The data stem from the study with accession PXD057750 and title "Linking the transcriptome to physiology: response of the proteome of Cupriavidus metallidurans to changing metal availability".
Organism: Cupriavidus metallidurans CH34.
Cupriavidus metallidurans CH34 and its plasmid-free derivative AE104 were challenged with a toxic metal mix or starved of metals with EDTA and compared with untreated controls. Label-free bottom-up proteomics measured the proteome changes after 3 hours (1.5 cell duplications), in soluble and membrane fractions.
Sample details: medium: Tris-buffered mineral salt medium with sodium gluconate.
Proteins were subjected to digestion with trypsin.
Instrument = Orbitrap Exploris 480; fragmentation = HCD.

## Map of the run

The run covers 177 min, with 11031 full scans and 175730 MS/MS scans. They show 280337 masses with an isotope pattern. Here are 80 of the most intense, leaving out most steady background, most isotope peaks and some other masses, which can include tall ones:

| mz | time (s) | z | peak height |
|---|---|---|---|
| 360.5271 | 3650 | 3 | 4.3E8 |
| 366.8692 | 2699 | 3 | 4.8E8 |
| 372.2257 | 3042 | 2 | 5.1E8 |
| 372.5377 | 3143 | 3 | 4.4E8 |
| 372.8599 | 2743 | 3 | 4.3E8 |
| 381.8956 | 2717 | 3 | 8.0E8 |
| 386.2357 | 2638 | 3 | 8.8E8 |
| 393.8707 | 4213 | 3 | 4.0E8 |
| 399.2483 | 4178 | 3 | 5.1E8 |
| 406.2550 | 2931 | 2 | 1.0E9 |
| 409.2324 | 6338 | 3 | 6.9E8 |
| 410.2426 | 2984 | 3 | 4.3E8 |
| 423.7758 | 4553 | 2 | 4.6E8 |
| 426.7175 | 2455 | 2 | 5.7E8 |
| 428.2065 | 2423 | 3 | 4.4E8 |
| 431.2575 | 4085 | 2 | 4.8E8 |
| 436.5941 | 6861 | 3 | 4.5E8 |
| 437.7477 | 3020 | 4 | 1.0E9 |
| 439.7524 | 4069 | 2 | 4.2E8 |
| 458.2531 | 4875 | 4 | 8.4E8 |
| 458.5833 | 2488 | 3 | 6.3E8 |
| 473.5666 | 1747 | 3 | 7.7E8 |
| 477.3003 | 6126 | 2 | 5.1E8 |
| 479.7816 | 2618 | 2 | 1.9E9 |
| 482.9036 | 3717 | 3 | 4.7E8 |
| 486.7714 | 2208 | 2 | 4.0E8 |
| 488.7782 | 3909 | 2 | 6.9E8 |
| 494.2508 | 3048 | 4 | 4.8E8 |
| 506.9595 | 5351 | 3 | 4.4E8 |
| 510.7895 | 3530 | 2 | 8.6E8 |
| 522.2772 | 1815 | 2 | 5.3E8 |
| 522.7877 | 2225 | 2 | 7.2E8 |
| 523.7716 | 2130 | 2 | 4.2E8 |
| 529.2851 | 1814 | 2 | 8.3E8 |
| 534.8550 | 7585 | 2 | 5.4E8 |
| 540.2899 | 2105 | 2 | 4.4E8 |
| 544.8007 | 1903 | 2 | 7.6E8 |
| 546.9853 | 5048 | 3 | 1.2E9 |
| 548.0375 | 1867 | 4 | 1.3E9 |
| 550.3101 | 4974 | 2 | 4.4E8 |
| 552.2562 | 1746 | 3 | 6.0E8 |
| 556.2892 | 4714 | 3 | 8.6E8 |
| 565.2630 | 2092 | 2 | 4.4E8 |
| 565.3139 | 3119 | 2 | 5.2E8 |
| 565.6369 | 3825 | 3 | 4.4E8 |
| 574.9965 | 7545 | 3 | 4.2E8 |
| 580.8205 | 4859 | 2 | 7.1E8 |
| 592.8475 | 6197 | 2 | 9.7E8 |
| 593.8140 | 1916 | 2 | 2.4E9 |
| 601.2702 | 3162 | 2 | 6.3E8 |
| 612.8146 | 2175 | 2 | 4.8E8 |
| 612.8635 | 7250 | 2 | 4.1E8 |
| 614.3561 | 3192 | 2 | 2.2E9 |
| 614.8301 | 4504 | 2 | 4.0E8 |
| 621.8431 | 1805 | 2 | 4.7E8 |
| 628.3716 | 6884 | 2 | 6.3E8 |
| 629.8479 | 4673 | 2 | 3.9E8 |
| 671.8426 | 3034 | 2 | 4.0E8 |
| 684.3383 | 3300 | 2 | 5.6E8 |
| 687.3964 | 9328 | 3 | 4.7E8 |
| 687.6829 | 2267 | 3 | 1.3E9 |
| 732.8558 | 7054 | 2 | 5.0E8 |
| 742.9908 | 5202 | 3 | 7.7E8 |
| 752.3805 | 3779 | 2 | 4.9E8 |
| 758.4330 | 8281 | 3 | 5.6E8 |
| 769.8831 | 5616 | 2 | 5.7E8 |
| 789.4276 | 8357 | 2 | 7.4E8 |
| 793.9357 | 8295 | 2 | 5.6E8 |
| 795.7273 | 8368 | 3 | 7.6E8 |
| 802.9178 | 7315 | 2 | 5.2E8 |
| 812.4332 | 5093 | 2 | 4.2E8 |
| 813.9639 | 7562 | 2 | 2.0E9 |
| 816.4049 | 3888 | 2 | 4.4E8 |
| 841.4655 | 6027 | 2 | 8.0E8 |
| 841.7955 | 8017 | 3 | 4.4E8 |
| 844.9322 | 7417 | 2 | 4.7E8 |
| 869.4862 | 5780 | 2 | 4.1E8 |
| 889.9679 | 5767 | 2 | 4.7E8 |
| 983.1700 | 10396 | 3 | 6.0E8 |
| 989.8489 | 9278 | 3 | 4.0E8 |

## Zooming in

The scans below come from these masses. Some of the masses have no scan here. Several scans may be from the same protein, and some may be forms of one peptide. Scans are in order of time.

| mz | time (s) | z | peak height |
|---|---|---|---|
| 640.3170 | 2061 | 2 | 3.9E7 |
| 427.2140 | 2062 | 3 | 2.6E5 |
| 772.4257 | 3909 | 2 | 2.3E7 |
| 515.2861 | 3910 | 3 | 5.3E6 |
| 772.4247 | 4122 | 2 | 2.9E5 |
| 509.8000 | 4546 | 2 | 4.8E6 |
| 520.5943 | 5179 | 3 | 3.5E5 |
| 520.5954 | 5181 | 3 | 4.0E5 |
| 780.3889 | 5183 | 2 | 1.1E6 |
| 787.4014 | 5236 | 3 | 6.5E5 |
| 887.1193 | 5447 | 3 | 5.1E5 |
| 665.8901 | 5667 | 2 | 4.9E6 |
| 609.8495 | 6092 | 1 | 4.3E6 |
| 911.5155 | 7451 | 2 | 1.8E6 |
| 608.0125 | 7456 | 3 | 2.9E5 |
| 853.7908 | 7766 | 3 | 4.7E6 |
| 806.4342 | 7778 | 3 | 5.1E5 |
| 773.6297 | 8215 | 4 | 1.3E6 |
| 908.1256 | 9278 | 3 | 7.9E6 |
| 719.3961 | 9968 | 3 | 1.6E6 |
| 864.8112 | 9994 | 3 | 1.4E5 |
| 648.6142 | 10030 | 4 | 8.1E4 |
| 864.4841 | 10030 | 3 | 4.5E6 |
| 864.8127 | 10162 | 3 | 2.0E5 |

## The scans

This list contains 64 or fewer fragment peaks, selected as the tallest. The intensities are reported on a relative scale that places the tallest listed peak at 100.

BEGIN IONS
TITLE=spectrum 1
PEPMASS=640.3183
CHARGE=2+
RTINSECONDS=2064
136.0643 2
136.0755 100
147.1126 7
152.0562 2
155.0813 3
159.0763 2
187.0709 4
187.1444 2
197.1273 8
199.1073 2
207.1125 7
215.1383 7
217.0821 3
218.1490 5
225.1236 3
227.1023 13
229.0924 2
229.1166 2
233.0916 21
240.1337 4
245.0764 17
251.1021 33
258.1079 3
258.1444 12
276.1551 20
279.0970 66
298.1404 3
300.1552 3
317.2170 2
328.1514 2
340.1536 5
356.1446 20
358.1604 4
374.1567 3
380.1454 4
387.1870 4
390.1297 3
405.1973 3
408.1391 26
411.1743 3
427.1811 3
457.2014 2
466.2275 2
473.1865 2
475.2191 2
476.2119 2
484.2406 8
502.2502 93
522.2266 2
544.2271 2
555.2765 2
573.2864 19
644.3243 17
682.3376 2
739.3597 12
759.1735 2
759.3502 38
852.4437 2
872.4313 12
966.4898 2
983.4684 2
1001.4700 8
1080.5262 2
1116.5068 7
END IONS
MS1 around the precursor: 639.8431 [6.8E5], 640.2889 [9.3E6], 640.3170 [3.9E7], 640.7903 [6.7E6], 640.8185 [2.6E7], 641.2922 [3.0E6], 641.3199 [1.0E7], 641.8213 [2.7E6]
Putative IDs:
* AGAGGNIGSDYVAK - confident, 99%
From: Extra-cytoplasmic Solute Receptor (bug, Q1LMV8)
Fragment assignments: [(136.08, "imm(Y)"), (147.11, "y1"), (218.15, "y2"), (229.09, "int. GGN"), (240.13, "int. IGS-H2O"), (258.14, "int. IGS"), (317.22, "y3"), (682.34, "y6"), (739.36, "y7"), (852.44, "y8"), (966.49, "y9"), (1080.53, "y11")]

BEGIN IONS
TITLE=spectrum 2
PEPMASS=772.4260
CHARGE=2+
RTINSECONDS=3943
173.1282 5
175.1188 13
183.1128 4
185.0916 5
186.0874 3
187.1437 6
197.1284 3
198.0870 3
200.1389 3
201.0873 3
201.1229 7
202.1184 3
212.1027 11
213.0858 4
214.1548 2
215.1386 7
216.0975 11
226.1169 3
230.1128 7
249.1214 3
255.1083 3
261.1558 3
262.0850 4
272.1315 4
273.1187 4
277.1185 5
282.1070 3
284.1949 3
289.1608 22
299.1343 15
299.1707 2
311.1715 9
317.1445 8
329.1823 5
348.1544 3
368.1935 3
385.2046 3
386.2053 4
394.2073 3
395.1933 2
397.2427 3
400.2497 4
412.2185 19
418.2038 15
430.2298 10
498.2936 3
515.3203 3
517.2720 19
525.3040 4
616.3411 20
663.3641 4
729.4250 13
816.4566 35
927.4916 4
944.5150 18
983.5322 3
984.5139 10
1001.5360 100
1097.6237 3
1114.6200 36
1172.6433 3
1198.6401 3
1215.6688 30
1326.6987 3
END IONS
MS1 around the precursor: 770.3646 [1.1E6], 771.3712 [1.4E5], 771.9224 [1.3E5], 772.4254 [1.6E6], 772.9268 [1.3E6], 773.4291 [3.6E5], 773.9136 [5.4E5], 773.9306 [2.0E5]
Putative IDs:
* LSQTLGQSIVVENR - confident, 99%
From: Extra-cytoplasmic Solute Receptor (bug, Q1LMV8)
Fragment assignments: [(173.13, "a2"), (175.12, "y1"), (183.11, "b2-H2O"), (186.09, "int. GQ"), (187.14, "int. TL-CO"), (197.13, "int. TL-H2O"), (198.09, "int. SQ-H2O"), (201.12, "b2"), (202.12, "int. QT-CO"), (212.10, "int. QT-H2O"), (215.14, "int. TL"), (216.10, "int. SQ"), (230.11, "int. QT"), (255.11, "int. GQS-H2O"), (272.13, "y2-NH3"), (273.12, "int. GQS"), (289.16, "y2"), (299.13, "int. SQT-H2O"), (299.17, "int. LGQ"), (311.17, "b3-H2O"), (317.14, "int. SQT"), (329.18, "b3"), (386.21, "int. LGQS"), (412.22, "b4-H2O"), (418.20, "y3"), (430.23, "b4"), (517.27, "y4"), (525.30, "b5-H2O"), (616.34, "y5"), (663.36, "y12-H2O^2+"), (729.43, "y6"), (816.46, "y7"), (927.49, "y8-NH3"), (944.52, "y8"), (983.53, "y9-H2O"), (984.51, "y9-NH3"), (1001.54, "y9"), (1114.62, "y10"), (1198.64, "y11-NH3"), (1215.67, "y11"), (1326.70, "y12-NH3")]

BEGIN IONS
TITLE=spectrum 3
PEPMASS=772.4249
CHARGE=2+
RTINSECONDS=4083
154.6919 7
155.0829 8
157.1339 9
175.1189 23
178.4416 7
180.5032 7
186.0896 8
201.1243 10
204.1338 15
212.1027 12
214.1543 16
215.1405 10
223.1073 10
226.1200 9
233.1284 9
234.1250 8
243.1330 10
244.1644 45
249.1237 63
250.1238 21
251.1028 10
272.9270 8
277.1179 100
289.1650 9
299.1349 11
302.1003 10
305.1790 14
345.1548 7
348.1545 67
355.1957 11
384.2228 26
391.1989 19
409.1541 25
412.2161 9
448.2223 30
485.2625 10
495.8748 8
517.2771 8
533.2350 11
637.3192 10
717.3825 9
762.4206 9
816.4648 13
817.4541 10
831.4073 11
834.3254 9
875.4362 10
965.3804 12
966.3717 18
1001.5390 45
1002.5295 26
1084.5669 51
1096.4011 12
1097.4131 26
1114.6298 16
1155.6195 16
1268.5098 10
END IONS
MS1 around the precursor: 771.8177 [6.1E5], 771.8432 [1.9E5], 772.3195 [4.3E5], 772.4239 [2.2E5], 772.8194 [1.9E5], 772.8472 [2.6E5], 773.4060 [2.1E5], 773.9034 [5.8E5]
Same precursor as scan 2, but 2 min later. The peaks in common include scan 2's b2, y1, y2, y4, y7, y9 and y10.
Putative IDs:
* LSQTLGQSIVVENR - fairly confident, 90%
From: Extra-cytoplasmic Solute Receptor (bug, Q1LMV8)
Fragment assignments: [(175.12, "y1"), (201.12, "b2"), (289.17, "y2"), (412.22, "b4-H2O"), (517.28, "y4"), (816.46, "y7"), (1001.54, "y9"), (1114.63, "y10")]

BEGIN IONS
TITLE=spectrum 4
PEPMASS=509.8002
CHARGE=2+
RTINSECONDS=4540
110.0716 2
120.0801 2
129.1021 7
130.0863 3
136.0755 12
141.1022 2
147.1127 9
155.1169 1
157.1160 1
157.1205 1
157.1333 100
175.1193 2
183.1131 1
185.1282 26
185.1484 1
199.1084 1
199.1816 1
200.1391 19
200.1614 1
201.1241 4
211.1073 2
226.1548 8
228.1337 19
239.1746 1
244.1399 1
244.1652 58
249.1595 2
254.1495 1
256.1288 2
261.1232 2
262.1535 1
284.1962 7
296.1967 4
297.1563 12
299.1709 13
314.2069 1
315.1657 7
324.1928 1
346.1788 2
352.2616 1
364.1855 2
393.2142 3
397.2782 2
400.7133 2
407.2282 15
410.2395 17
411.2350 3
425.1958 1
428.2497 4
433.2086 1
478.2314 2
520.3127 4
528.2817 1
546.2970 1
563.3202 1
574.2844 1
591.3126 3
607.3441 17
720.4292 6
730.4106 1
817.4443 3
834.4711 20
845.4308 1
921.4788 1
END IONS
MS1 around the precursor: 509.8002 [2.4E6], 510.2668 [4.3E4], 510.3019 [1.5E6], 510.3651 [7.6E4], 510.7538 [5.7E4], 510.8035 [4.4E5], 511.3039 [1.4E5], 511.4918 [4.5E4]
Putative IDs:
* AINISLYPK - confident, 99%
From: Extra-cytoplasmic Solute Receptor (bug, Q1LMV8)
Fragment assignments: [(129.10, "y1-H2O"), (130.09, "y1-NH3"), (136.08, "imm(Y)"), (147.11, "y1"), (157.13, "a2"), (183.11, "int. IS-H2O"), (185.13, "b2"), (200.14, "int. IN-CO"), (201.12, "int. IS"), (226.15, "y2-H2O"), (228.13, "int. IN"), (244.17, "y2"), (261.12, "int. YP"), (296.20, "int. ISL-H2O"), (297.16, "int. NIS-H2O"), (299.17, "b3"), (314.21, "int. ISL"), (315.17, "int. NIS"), (364.19, "int. SLY"), (407.23, "y3"), (428.25, "int. INIS"), (520.31, "y4"), (607.34, "y5"), (720.43, "y6"), (817.44, "y7-NH3"), (834.47, "y7")]

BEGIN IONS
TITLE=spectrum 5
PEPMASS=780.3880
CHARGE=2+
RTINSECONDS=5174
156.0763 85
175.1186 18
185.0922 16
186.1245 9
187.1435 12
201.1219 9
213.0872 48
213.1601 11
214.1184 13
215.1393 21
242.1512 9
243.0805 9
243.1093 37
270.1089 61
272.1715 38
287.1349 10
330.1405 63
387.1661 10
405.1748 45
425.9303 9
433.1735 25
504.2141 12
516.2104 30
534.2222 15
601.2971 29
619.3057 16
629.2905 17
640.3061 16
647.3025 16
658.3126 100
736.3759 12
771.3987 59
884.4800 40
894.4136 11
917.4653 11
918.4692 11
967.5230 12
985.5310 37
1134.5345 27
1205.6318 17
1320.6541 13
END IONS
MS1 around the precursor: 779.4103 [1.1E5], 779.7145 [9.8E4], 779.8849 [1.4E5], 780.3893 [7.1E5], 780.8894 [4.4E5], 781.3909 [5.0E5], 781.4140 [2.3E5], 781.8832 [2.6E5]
Putative IDs:
* AAPDGYTLLGGTISSH - confident, 99%
From: Extra-cytoplasmic Solute Receptor (bug, Q1LMV8)
Fragment assignments: [(156.08, "y1"), (185.09, "int. PD-CO"), (187.14, "int. TL-CO"), (201.12, "int. IS"), (213.09, "int. PD"), (215.14, "int. TL"), (243.11, "y2"), (270.11, "int. PDG"), (330.14, "y3"), (433.17, "int. PDGY"), (534.22, "int. PDGYT"), (601.30, "y6"), (640.31, "y7-H2O"), (647.30, "int. PDGYTL"), (658.31, "y7"), (771.40, "y8"), (884.48, "y9"), (967.52, "y10-H2O"), (985.53, "y10"), (1205.63, "y12"), (1320.65, "y13")]

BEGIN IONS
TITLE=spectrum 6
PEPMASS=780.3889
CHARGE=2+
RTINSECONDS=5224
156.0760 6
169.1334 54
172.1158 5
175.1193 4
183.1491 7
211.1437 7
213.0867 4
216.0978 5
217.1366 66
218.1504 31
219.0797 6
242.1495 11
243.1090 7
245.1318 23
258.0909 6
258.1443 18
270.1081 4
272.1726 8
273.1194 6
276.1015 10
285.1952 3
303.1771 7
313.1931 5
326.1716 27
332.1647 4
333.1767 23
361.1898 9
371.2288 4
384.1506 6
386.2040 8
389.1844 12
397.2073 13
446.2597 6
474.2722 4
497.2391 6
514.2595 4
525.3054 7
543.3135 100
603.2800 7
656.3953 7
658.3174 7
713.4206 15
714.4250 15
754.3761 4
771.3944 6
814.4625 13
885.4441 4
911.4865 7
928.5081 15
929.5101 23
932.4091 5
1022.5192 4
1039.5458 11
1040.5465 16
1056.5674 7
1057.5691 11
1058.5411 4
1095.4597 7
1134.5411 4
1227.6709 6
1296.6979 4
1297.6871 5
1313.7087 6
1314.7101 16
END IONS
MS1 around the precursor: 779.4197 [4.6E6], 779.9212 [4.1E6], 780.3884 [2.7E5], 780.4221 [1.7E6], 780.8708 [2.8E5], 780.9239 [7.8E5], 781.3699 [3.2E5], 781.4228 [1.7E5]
Putative IDs:
* AAPDGYTLLGGTISSH - tentative, 45%
From: Extra-cytoplasmic Solute Receptor (bug, Q1LMV8), if the peptide is right
Fragment assignments: [(156.08, "y1"), (243.11, "y2"), (386.20, "y8^2+"), (658.32, "y7"), (771.39, "y8")]

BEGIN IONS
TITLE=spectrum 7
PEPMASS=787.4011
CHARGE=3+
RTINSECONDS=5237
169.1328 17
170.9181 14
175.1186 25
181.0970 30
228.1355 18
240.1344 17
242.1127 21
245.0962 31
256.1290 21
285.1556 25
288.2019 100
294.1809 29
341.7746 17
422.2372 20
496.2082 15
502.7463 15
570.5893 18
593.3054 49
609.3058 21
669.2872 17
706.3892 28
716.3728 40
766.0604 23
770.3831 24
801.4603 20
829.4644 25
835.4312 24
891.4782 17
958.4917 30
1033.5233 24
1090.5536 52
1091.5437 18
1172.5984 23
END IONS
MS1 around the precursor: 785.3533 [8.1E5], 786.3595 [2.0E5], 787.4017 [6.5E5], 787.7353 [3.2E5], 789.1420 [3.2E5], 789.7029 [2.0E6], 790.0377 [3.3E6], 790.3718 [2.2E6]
Putative IDs:
* SK[Carbamidomethyl]LAAMGIEPSGAGPTELGNFQK - doubtful, 30%
* [Carbamidomethyl]-SKLAAMGIEPSGAGPTELGNFQK - doubtful, 10%
Same sequence; the site is what is uncertain.
From: Extra-cytoplasmic Solute Receptor (bug, Q1LMV8), if the peptide is right
Fragment assignments (best match): [(242.11, "int. PSG"), (256.13, "b2-NH3"), (285.16, "int. LGN"), (422.24, "y3"), (593.31, "y5"), (706.39, "y6"), (716.37, "b7"), (801.46, "a8"), (829.46, "b8"), (835.43, "y7"), (958.49, "b9"), (1033.52, "y9"), (1090.55, "y10")]

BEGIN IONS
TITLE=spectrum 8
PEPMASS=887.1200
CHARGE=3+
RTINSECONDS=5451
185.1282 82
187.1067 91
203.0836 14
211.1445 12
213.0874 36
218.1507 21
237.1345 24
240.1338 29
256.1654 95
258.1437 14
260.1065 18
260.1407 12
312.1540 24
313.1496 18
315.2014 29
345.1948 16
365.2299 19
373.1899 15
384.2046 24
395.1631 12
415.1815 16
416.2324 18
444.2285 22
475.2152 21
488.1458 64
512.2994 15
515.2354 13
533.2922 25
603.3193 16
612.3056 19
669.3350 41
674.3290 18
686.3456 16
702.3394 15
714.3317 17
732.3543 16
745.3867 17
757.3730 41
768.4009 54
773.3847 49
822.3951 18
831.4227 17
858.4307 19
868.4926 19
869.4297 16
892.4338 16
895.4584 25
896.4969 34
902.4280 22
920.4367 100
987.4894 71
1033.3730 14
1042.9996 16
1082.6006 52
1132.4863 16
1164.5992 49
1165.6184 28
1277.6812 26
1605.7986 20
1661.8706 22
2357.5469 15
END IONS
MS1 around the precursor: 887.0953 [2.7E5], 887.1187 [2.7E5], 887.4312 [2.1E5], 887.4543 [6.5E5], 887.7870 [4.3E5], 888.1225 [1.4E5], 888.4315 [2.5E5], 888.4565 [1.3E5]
Putative IDs:
* LAAMGIEPSGAGPTELGNFQK[Carbamidomethyl]SEVAK - doubtful, 35%
From: Extra-cytoplasmic Solute Receptor (bug, Q1LMV8), if the peptide is right
Fragment assignments: [(185.13, "b2"), (218.15, "y2"), (256.17, "b3"), (258.14, "y5-H2O^2+"), (260.11, "int. AMG"), (313.15, "int. PSGA"), (373.19, "int. AMGI"), (416.23, "a5"), (444.23, "b5"), (533.29, "y5"), (686.35, "b7"), (745.39, "y13-H2O^2+"), (831.42, "y15^2+"), (858.43, "y16-NH3^2+"), (895.46, "y17^2+"), (987.49, "y19^2+"), (1043.00, "y20-H2O^2+"), (1164.60, "y10"), (1277.68, "y11"), (1661.87, "y15")]

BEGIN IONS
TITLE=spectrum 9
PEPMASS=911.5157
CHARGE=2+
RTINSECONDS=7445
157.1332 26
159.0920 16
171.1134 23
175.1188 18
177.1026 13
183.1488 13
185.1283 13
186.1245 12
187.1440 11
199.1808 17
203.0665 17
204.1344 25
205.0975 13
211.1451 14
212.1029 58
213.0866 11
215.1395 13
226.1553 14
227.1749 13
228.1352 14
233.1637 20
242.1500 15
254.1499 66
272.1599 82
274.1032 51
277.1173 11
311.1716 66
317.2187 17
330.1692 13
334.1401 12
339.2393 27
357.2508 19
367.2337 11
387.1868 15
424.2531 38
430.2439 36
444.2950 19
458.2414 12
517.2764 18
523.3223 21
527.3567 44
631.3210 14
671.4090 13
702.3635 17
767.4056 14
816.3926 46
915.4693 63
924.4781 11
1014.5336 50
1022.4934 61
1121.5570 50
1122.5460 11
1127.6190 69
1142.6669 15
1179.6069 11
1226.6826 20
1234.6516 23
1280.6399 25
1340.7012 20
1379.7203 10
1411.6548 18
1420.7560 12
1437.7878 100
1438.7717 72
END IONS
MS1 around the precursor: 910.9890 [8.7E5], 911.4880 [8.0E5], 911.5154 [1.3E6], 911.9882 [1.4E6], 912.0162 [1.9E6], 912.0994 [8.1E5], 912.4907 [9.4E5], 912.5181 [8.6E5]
Putative IDs:
* IGTLPNVLVVNANSPWK - confident, 99%
From: Extra-cytoplasmic Solute Receptor (bug, Q1LMV8)
Fragment assignments: [(159.09, "imm(W)"), (171.11, "b2"), (254.15, "b3-H2O"), (272.16, "b3"), (311.17, "int. PNV"), (367.23, "b4-H2O"), (424.25, "int. LPNV"), (430.24, "y3"), (458.24, "y8^2+"), (517.28, "y4"), (523.32, "int. PNVLV"), (631.32, "y5"), (702.36, "y6"), (816.39, "y7"), (915.47, "y8"), (1014.53, "y9"), (1127.62, "y10"), (1226.68, "y11"), (1420.76, "y13-NH3"), (1437.79, "y13")]

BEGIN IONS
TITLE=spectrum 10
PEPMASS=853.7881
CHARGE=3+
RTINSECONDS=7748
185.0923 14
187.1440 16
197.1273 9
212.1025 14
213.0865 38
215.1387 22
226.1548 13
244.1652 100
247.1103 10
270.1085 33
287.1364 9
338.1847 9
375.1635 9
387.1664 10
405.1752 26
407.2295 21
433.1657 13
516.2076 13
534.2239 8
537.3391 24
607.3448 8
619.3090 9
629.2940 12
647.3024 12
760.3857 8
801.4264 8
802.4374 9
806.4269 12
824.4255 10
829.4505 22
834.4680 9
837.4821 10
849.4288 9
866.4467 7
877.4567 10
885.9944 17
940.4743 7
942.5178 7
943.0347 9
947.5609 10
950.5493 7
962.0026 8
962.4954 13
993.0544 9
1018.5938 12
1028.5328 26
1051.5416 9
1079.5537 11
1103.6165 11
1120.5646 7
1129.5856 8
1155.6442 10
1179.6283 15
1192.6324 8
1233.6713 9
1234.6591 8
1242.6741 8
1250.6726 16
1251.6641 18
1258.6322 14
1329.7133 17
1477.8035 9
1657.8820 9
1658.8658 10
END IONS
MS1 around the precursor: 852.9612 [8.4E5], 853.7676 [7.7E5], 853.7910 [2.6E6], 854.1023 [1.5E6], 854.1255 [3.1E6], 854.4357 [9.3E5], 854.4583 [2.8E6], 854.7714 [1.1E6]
Against scan 5, the neutral mass is about 999.58 Da heavier. Moved by the same mass: that scan's y1 to 1155.64 (y10 here), y2 to 1242.67 (y11 here), y3 to 1329.71 (y12 here), y7 to 1657.88 (y16 here).
Putative IDs:
* AAPDGYTLLGGTISSHAINISLYPK - confident, 99%
From: Extra-cytoplasmic Solute Receptor (bug, Q1LMV8)
Fragment assignments: [(226.15, "y2-H2O"), (244.17, "y2"), (270.11, "int. PDG"), (407.23, "y3"), (607.34, "y5"), (647.30, "int. PDGYTL"), (806.43, "y23^3+"), (829.45, "y16^2+"), (834.47, "y7"), (885.99, "y17^2+"), (942.52, "y18^2+"), (947.56, "y8"), (993.05, "y19^2+"), (1018.59, "y9"), (1155.64, "y10"), (1242.67, "y11"), (1329.71, "y12"), (1657.88, "y16")]
Looks chimeric with: VM[Oxidation]VGAIDVATNTIETPEEVANTLR [z=3] - b2 247.11, y7 802.44, y9 1028.53, y10 1129.59, y11 1258.63

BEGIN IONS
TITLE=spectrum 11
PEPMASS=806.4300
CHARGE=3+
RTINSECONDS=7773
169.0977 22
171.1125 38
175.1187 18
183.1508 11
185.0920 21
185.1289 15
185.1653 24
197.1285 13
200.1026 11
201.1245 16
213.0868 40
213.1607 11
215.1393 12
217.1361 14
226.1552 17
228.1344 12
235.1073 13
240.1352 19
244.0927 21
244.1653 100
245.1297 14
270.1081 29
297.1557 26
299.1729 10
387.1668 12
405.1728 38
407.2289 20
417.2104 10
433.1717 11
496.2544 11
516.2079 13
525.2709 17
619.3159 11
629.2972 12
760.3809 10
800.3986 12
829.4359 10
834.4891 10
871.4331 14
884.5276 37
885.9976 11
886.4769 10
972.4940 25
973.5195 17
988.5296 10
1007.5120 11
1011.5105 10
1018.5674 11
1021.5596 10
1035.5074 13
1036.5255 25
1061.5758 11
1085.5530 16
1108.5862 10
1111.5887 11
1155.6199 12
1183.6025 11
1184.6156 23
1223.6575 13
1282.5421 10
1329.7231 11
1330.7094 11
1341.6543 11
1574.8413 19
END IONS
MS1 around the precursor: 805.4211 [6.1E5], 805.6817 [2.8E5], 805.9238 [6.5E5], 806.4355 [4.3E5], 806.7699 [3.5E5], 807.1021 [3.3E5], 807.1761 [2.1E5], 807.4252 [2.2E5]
Against scan 10, the neutral mass is about 142.07 Da lighter. Recurring here: that scan's y2, y3, y12 and y17^2+.
Putative IDs:
* PDGYTLLGGTISSHAINISLYPK - fairly confident, 90%
From: Extra-cytoplasmic Solute Receptor (bug, Q1LMV8)
Fragment assignments: [(185.09, "a2"), (213.09, "b2"), (226.16, "y2-H2O"), (228.13, "int. LGG"), (244.17, "y2"), (270.11, "b3"), (299.17, "int. AIN"), (407.23, "y3"), (433.17, "b4"), (516.21, "b5-H2O"), (629.30, "b6-H2O"), (760.38, "b7"), (886.00, "y17^2+"), (1329.72, "y12")]

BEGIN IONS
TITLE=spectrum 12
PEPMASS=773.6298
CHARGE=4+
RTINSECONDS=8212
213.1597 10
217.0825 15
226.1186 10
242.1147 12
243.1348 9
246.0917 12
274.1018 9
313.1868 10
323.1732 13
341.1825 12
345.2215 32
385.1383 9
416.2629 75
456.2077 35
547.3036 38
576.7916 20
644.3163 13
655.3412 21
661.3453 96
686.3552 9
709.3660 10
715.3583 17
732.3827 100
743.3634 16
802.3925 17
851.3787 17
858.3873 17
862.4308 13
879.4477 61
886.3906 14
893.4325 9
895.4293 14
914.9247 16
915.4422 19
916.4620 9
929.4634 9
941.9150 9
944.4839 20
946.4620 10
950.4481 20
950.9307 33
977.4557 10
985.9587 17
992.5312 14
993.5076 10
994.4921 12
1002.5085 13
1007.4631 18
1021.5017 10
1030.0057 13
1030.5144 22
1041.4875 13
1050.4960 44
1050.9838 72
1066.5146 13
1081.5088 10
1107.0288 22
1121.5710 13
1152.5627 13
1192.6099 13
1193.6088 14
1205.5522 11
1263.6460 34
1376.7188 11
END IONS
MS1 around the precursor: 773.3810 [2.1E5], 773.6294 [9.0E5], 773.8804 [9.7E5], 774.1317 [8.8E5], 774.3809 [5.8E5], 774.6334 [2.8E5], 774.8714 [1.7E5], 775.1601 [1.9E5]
Putative IDs:
* AKPGSVN[Deamidated]FGSSGNGTSQHLAAELFANMAGLR at M+1 - fairly confident, 85%
From: Extra-cytoplasmic Solute Receptor (bug, Q1LMV8)
Fragment assignments: [(242.11, "int. PGS"), (243.13, "int. EL"), (246.09, "int. NM"), (341.18, "int. PGSV"), (345.22, "y3"), (416.26, "y4"), (456.21, "int. PGSVN[Deamidated]"), (547.30, "y5"), (644.32, "y6-NH3"), (655.34, "b7"), (661.35, "y6"), (715.36, "y7-NH3"), (732.38, "y7"), (862.43, "y8-NH3"), (879.45, "y8"), (946.46, "b10"), (992.53, "y9"), (1041.49, "b22-NH3^2+"), (1121.57, "y10"), (1192.61, "y11"), (1193.61, "y11 isotope"), (1263.65, "y12"), (1376.72, "y13")]

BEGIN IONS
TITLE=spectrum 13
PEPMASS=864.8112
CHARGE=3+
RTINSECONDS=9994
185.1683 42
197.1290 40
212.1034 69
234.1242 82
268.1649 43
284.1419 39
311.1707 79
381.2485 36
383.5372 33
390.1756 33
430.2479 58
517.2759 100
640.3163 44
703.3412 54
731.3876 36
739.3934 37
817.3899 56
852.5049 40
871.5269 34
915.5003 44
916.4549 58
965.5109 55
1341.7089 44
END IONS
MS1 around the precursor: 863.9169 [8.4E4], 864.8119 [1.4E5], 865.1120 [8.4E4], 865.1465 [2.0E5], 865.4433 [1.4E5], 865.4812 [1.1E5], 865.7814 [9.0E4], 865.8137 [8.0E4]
Putative IDs:
* NFQPVALIGTLPNVLVVNAN[Deamidated]SPWK - fairly confident, 85%
* NFQPVALIGTLPNVLVVN[Deamidated]ANSPWK - doubtful, 5%
Same sequence; the site is what is uncertain.
From: Extra-cytoplasmic Solute Receptor (bug, Q1LMV8)
Fragment assignments (best match): [(197.13, "int. PV"), (212.10, "int. PN"), (234.12, "a2"), (268.16, "int. PVA"), (284.14, "int. PW"), (311.17, "int. PNV"), (381.25, "int. PVAL"), (390.18, "b3"), (430.25, "y3"), (517.28, "y4"), (640.32, "b6-NH3"), (703.34, "y6"), (817.39, "y7"), (916.45, "y8"), (1341.71, "y12")]

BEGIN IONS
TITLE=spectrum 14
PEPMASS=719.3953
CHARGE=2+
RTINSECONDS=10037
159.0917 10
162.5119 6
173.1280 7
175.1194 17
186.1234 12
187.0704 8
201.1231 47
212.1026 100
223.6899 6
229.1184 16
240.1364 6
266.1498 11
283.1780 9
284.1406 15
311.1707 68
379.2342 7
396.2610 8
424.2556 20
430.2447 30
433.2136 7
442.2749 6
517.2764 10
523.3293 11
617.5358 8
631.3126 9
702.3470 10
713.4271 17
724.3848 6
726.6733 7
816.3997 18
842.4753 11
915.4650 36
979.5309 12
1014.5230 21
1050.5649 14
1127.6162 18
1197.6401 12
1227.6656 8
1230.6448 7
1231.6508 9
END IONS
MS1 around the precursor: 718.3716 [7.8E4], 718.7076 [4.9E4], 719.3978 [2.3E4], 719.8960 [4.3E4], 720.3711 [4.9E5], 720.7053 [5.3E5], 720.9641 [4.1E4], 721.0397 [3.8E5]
Compared with scan 9, this peptide measures about 384.24 Da lighter. Recurring here: that scan's y3, y4, y5, y6, y7, y8, y9 and y10.
Putative IDs:
* PNVLVVNANSPWK - confident, 99%
From: Extra-cytoplasmic Solute Receptor (bug, Q1LMV8)
Fragment assignments: [(159.09, "imm(W)"), (212.10, "b2"), (283.18, "a3"), (284.14, "int. PW"), (311.17, "b3"), (396.26, "a4"), (424.26, "b4"), (430.24, "y3"), (517.28, "y4"), (523.33, "b5"), (631.31, "y5"), (702.35, "y6"), (816.40, "y7"), (915.47, "y8"), (1014.52, "y9"), (1127.62, "y10")]

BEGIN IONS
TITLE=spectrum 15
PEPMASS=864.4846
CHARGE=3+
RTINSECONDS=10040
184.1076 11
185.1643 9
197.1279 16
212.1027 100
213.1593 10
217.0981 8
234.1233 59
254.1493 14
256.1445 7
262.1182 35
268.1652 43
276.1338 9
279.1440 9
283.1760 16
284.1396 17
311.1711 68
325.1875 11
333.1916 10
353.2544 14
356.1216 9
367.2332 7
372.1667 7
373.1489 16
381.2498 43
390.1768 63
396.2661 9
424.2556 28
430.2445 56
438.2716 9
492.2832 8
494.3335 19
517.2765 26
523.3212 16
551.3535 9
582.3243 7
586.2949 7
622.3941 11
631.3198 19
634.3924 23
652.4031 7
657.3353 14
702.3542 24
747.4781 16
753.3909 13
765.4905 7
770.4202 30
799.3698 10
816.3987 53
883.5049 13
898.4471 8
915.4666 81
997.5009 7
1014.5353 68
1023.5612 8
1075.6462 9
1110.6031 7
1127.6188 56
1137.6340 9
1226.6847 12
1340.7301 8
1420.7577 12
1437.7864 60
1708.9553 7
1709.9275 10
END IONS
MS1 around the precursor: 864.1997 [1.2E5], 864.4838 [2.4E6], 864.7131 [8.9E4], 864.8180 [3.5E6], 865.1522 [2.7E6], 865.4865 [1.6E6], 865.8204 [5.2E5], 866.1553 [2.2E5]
Against scan 13, the neutral mass is about 0.98 Da lighter. Shared peaks include that scan's b3, y3 and y4. Shifted by that mass: that scan's y6 to 702.35, y7 to 816.40, y8 to 915.47, y12 to 1340.73.
Putative IDs:
* NFQPVALIGTLPNVLVVNANSPWK - confident, 99%
From: Extra-cytoplasmic Solute Receptor (bug, Q1LMV8)
Fragment assignments: [(184.11, "int. PN-CO"), (185.16, "int. VL-CO"), (197.13, "int. PV"), (212.10, "int. PN"), (213.16, "int. VL"), (234.12, "a2"), (256.14, "int. PW-CO"), (262.12, "b2"), (268.17, "int. PVA"), (276.13, "int. FQ"), (284.14, "int. PW"), (311.17, "int. PNV"), (325.19, "int. QPV"), (333.19, "y2"), (372.17, "b3-H2O"), (373.15, "b3-NH3"), (381.25, "int. PVAL"), (390.18, "b3"), (424.26, "int. LPNV"), (430.24, "y3"), (494.33, "int. PVALI"), (517.28, "y4"), (523.32, "int. PNVLV"), (551.35, "int. PVALIG"), (586.29, "b5"), (622.39, "int. PNVLVV"), (631.32, "y5"), (657.34, "b6"), (702.35, "y6"), (753.39, "b7-NH3"), (770.42, "b7"), (799.37, "y7-NH3"), (816.40, "y7"), (883.50, "b8"), (898.45, "y8-NH3"), (915.47, "y8"), (997.50, "y9-NH3"), (1014.54, "y9"), (1023.56, "b10-H2O"), (1127.62, "y10"), (1137.63, "b11-NH3"), (1226.68, "y11"), (1340.73, "y12"), (1420.76, "y13-NH3"), (1437.79, "y13")]

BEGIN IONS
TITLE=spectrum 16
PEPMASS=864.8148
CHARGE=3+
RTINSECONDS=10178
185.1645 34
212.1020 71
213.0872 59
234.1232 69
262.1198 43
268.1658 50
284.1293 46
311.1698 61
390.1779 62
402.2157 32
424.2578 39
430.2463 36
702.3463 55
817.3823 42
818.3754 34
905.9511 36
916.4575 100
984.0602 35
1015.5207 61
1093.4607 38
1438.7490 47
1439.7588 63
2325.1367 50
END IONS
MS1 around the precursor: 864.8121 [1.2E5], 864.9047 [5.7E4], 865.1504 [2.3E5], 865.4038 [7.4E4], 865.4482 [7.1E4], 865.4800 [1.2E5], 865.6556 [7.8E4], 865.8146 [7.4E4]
The same precursor as scan 13, but 3 min later. A modification may sit on another residue here, which would move the fragments between the two sites. Shared peaks include that scan's b3, y3, y7 and y8.
Putative IDs:
* NFQPVALIGTLPNVLVVN[Deamidated]ANSPWK - leaning, 80%
* NFQPVALIGTLPNVLVVNAN[Deamidated]SPWK - doubtful, 10%
Same sequence; the site is what is uncertain.
From: Extra-cytoplasmic Solute Receptor (bug, Q1LMV8)
Fragment assignments (best match): [(212.10, "int. PN"), (234.12, "a2"), (262.12, "b2"), (268.17, "int. PVA"), (311.17, "int. PNV"), (390.18, "b3"), (424.26, "int. LPNV"), (430.25, "y3"), (702.35, "y6"), (817.38, "y7"), (916.46, "y8"), (1015.52, "y9"), (1438.75, "y13"), (1439.76, "y13 isotope")]

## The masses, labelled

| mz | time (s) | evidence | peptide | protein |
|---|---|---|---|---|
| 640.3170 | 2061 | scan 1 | AGAGGNIGSDYVAK | bug |
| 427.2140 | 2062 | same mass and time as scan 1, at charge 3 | AGAGGNIGSDYVAK | bug |
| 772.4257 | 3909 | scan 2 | LSQTLGQSIVVENR | bug |
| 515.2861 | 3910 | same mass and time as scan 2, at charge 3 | LSQTLGQSIVVENR | bug |
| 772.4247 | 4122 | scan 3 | LSQTLGQSIVVENR | bug |
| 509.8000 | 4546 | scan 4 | AINISLYPK | bug |
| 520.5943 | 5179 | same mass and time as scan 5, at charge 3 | AAPDGYTLLGGTISSH | bug |
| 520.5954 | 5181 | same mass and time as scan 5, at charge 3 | AAPDGYTLLGGTISSH | bug |
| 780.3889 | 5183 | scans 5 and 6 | AAPDGYTLLGGTISSH | bug |
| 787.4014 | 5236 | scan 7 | SK[Carbamidomethyl]LAAMGIEPSGAGPTELGNFQK (only a guess) | bug, if the peptide is right |
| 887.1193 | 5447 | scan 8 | LAAMGIEPSGAGPTELGNFQK[Carbamidomethyl]SEVAK (only a guess) | bug, if the peptide is right |
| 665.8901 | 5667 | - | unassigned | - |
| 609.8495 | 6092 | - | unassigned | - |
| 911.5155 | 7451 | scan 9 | IGTLPNVLVVNANSPWK | bug |
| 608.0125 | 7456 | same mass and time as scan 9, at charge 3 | IGTLPNVLVVNANSPWK | bug |
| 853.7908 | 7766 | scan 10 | AAPDGYTLLGGTISSHAINISLYPK | bug |
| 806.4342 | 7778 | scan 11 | PDGYTLLGGTISSHAINISLYPK | bug |
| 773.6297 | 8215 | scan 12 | AKPGSVN[Deamidated]FGSSGNGTSQHLAAELFANMAGLR at M+1 | bug |
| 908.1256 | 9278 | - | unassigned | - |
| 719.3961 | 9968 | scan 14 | PNVLVVNANSPWK | bug |
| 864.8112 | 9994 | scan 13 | NFQPVALIGTLPNVLVVNAN[Deamidated]SPWK (site uncertain) | bug |
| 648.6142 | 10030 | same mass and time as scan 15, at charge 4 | NFQPVALIGTLPNVLVVNANSPWK | bug |
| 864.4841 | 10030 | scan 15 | NFQPVALIGTLPNVLVVNANSPWK | bug |
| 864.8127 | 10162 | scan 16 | NFQPVALIGTLPNVLVVN[Deamidated]ANSPWK (site uncertain) | bug |

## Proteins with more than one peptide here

- Scans 1, 2, 3, 4, 5, 9, 10, 11, 12, 13, 14, 15 and 16: 10 peptides of Extra-cytoplasmic Solute Receptor (bug, Q1LMV8). These scans cover residues 62-114, 122-145 and 156-186 of its 333 residues. Scans 6, 7 and 8 may belong here too.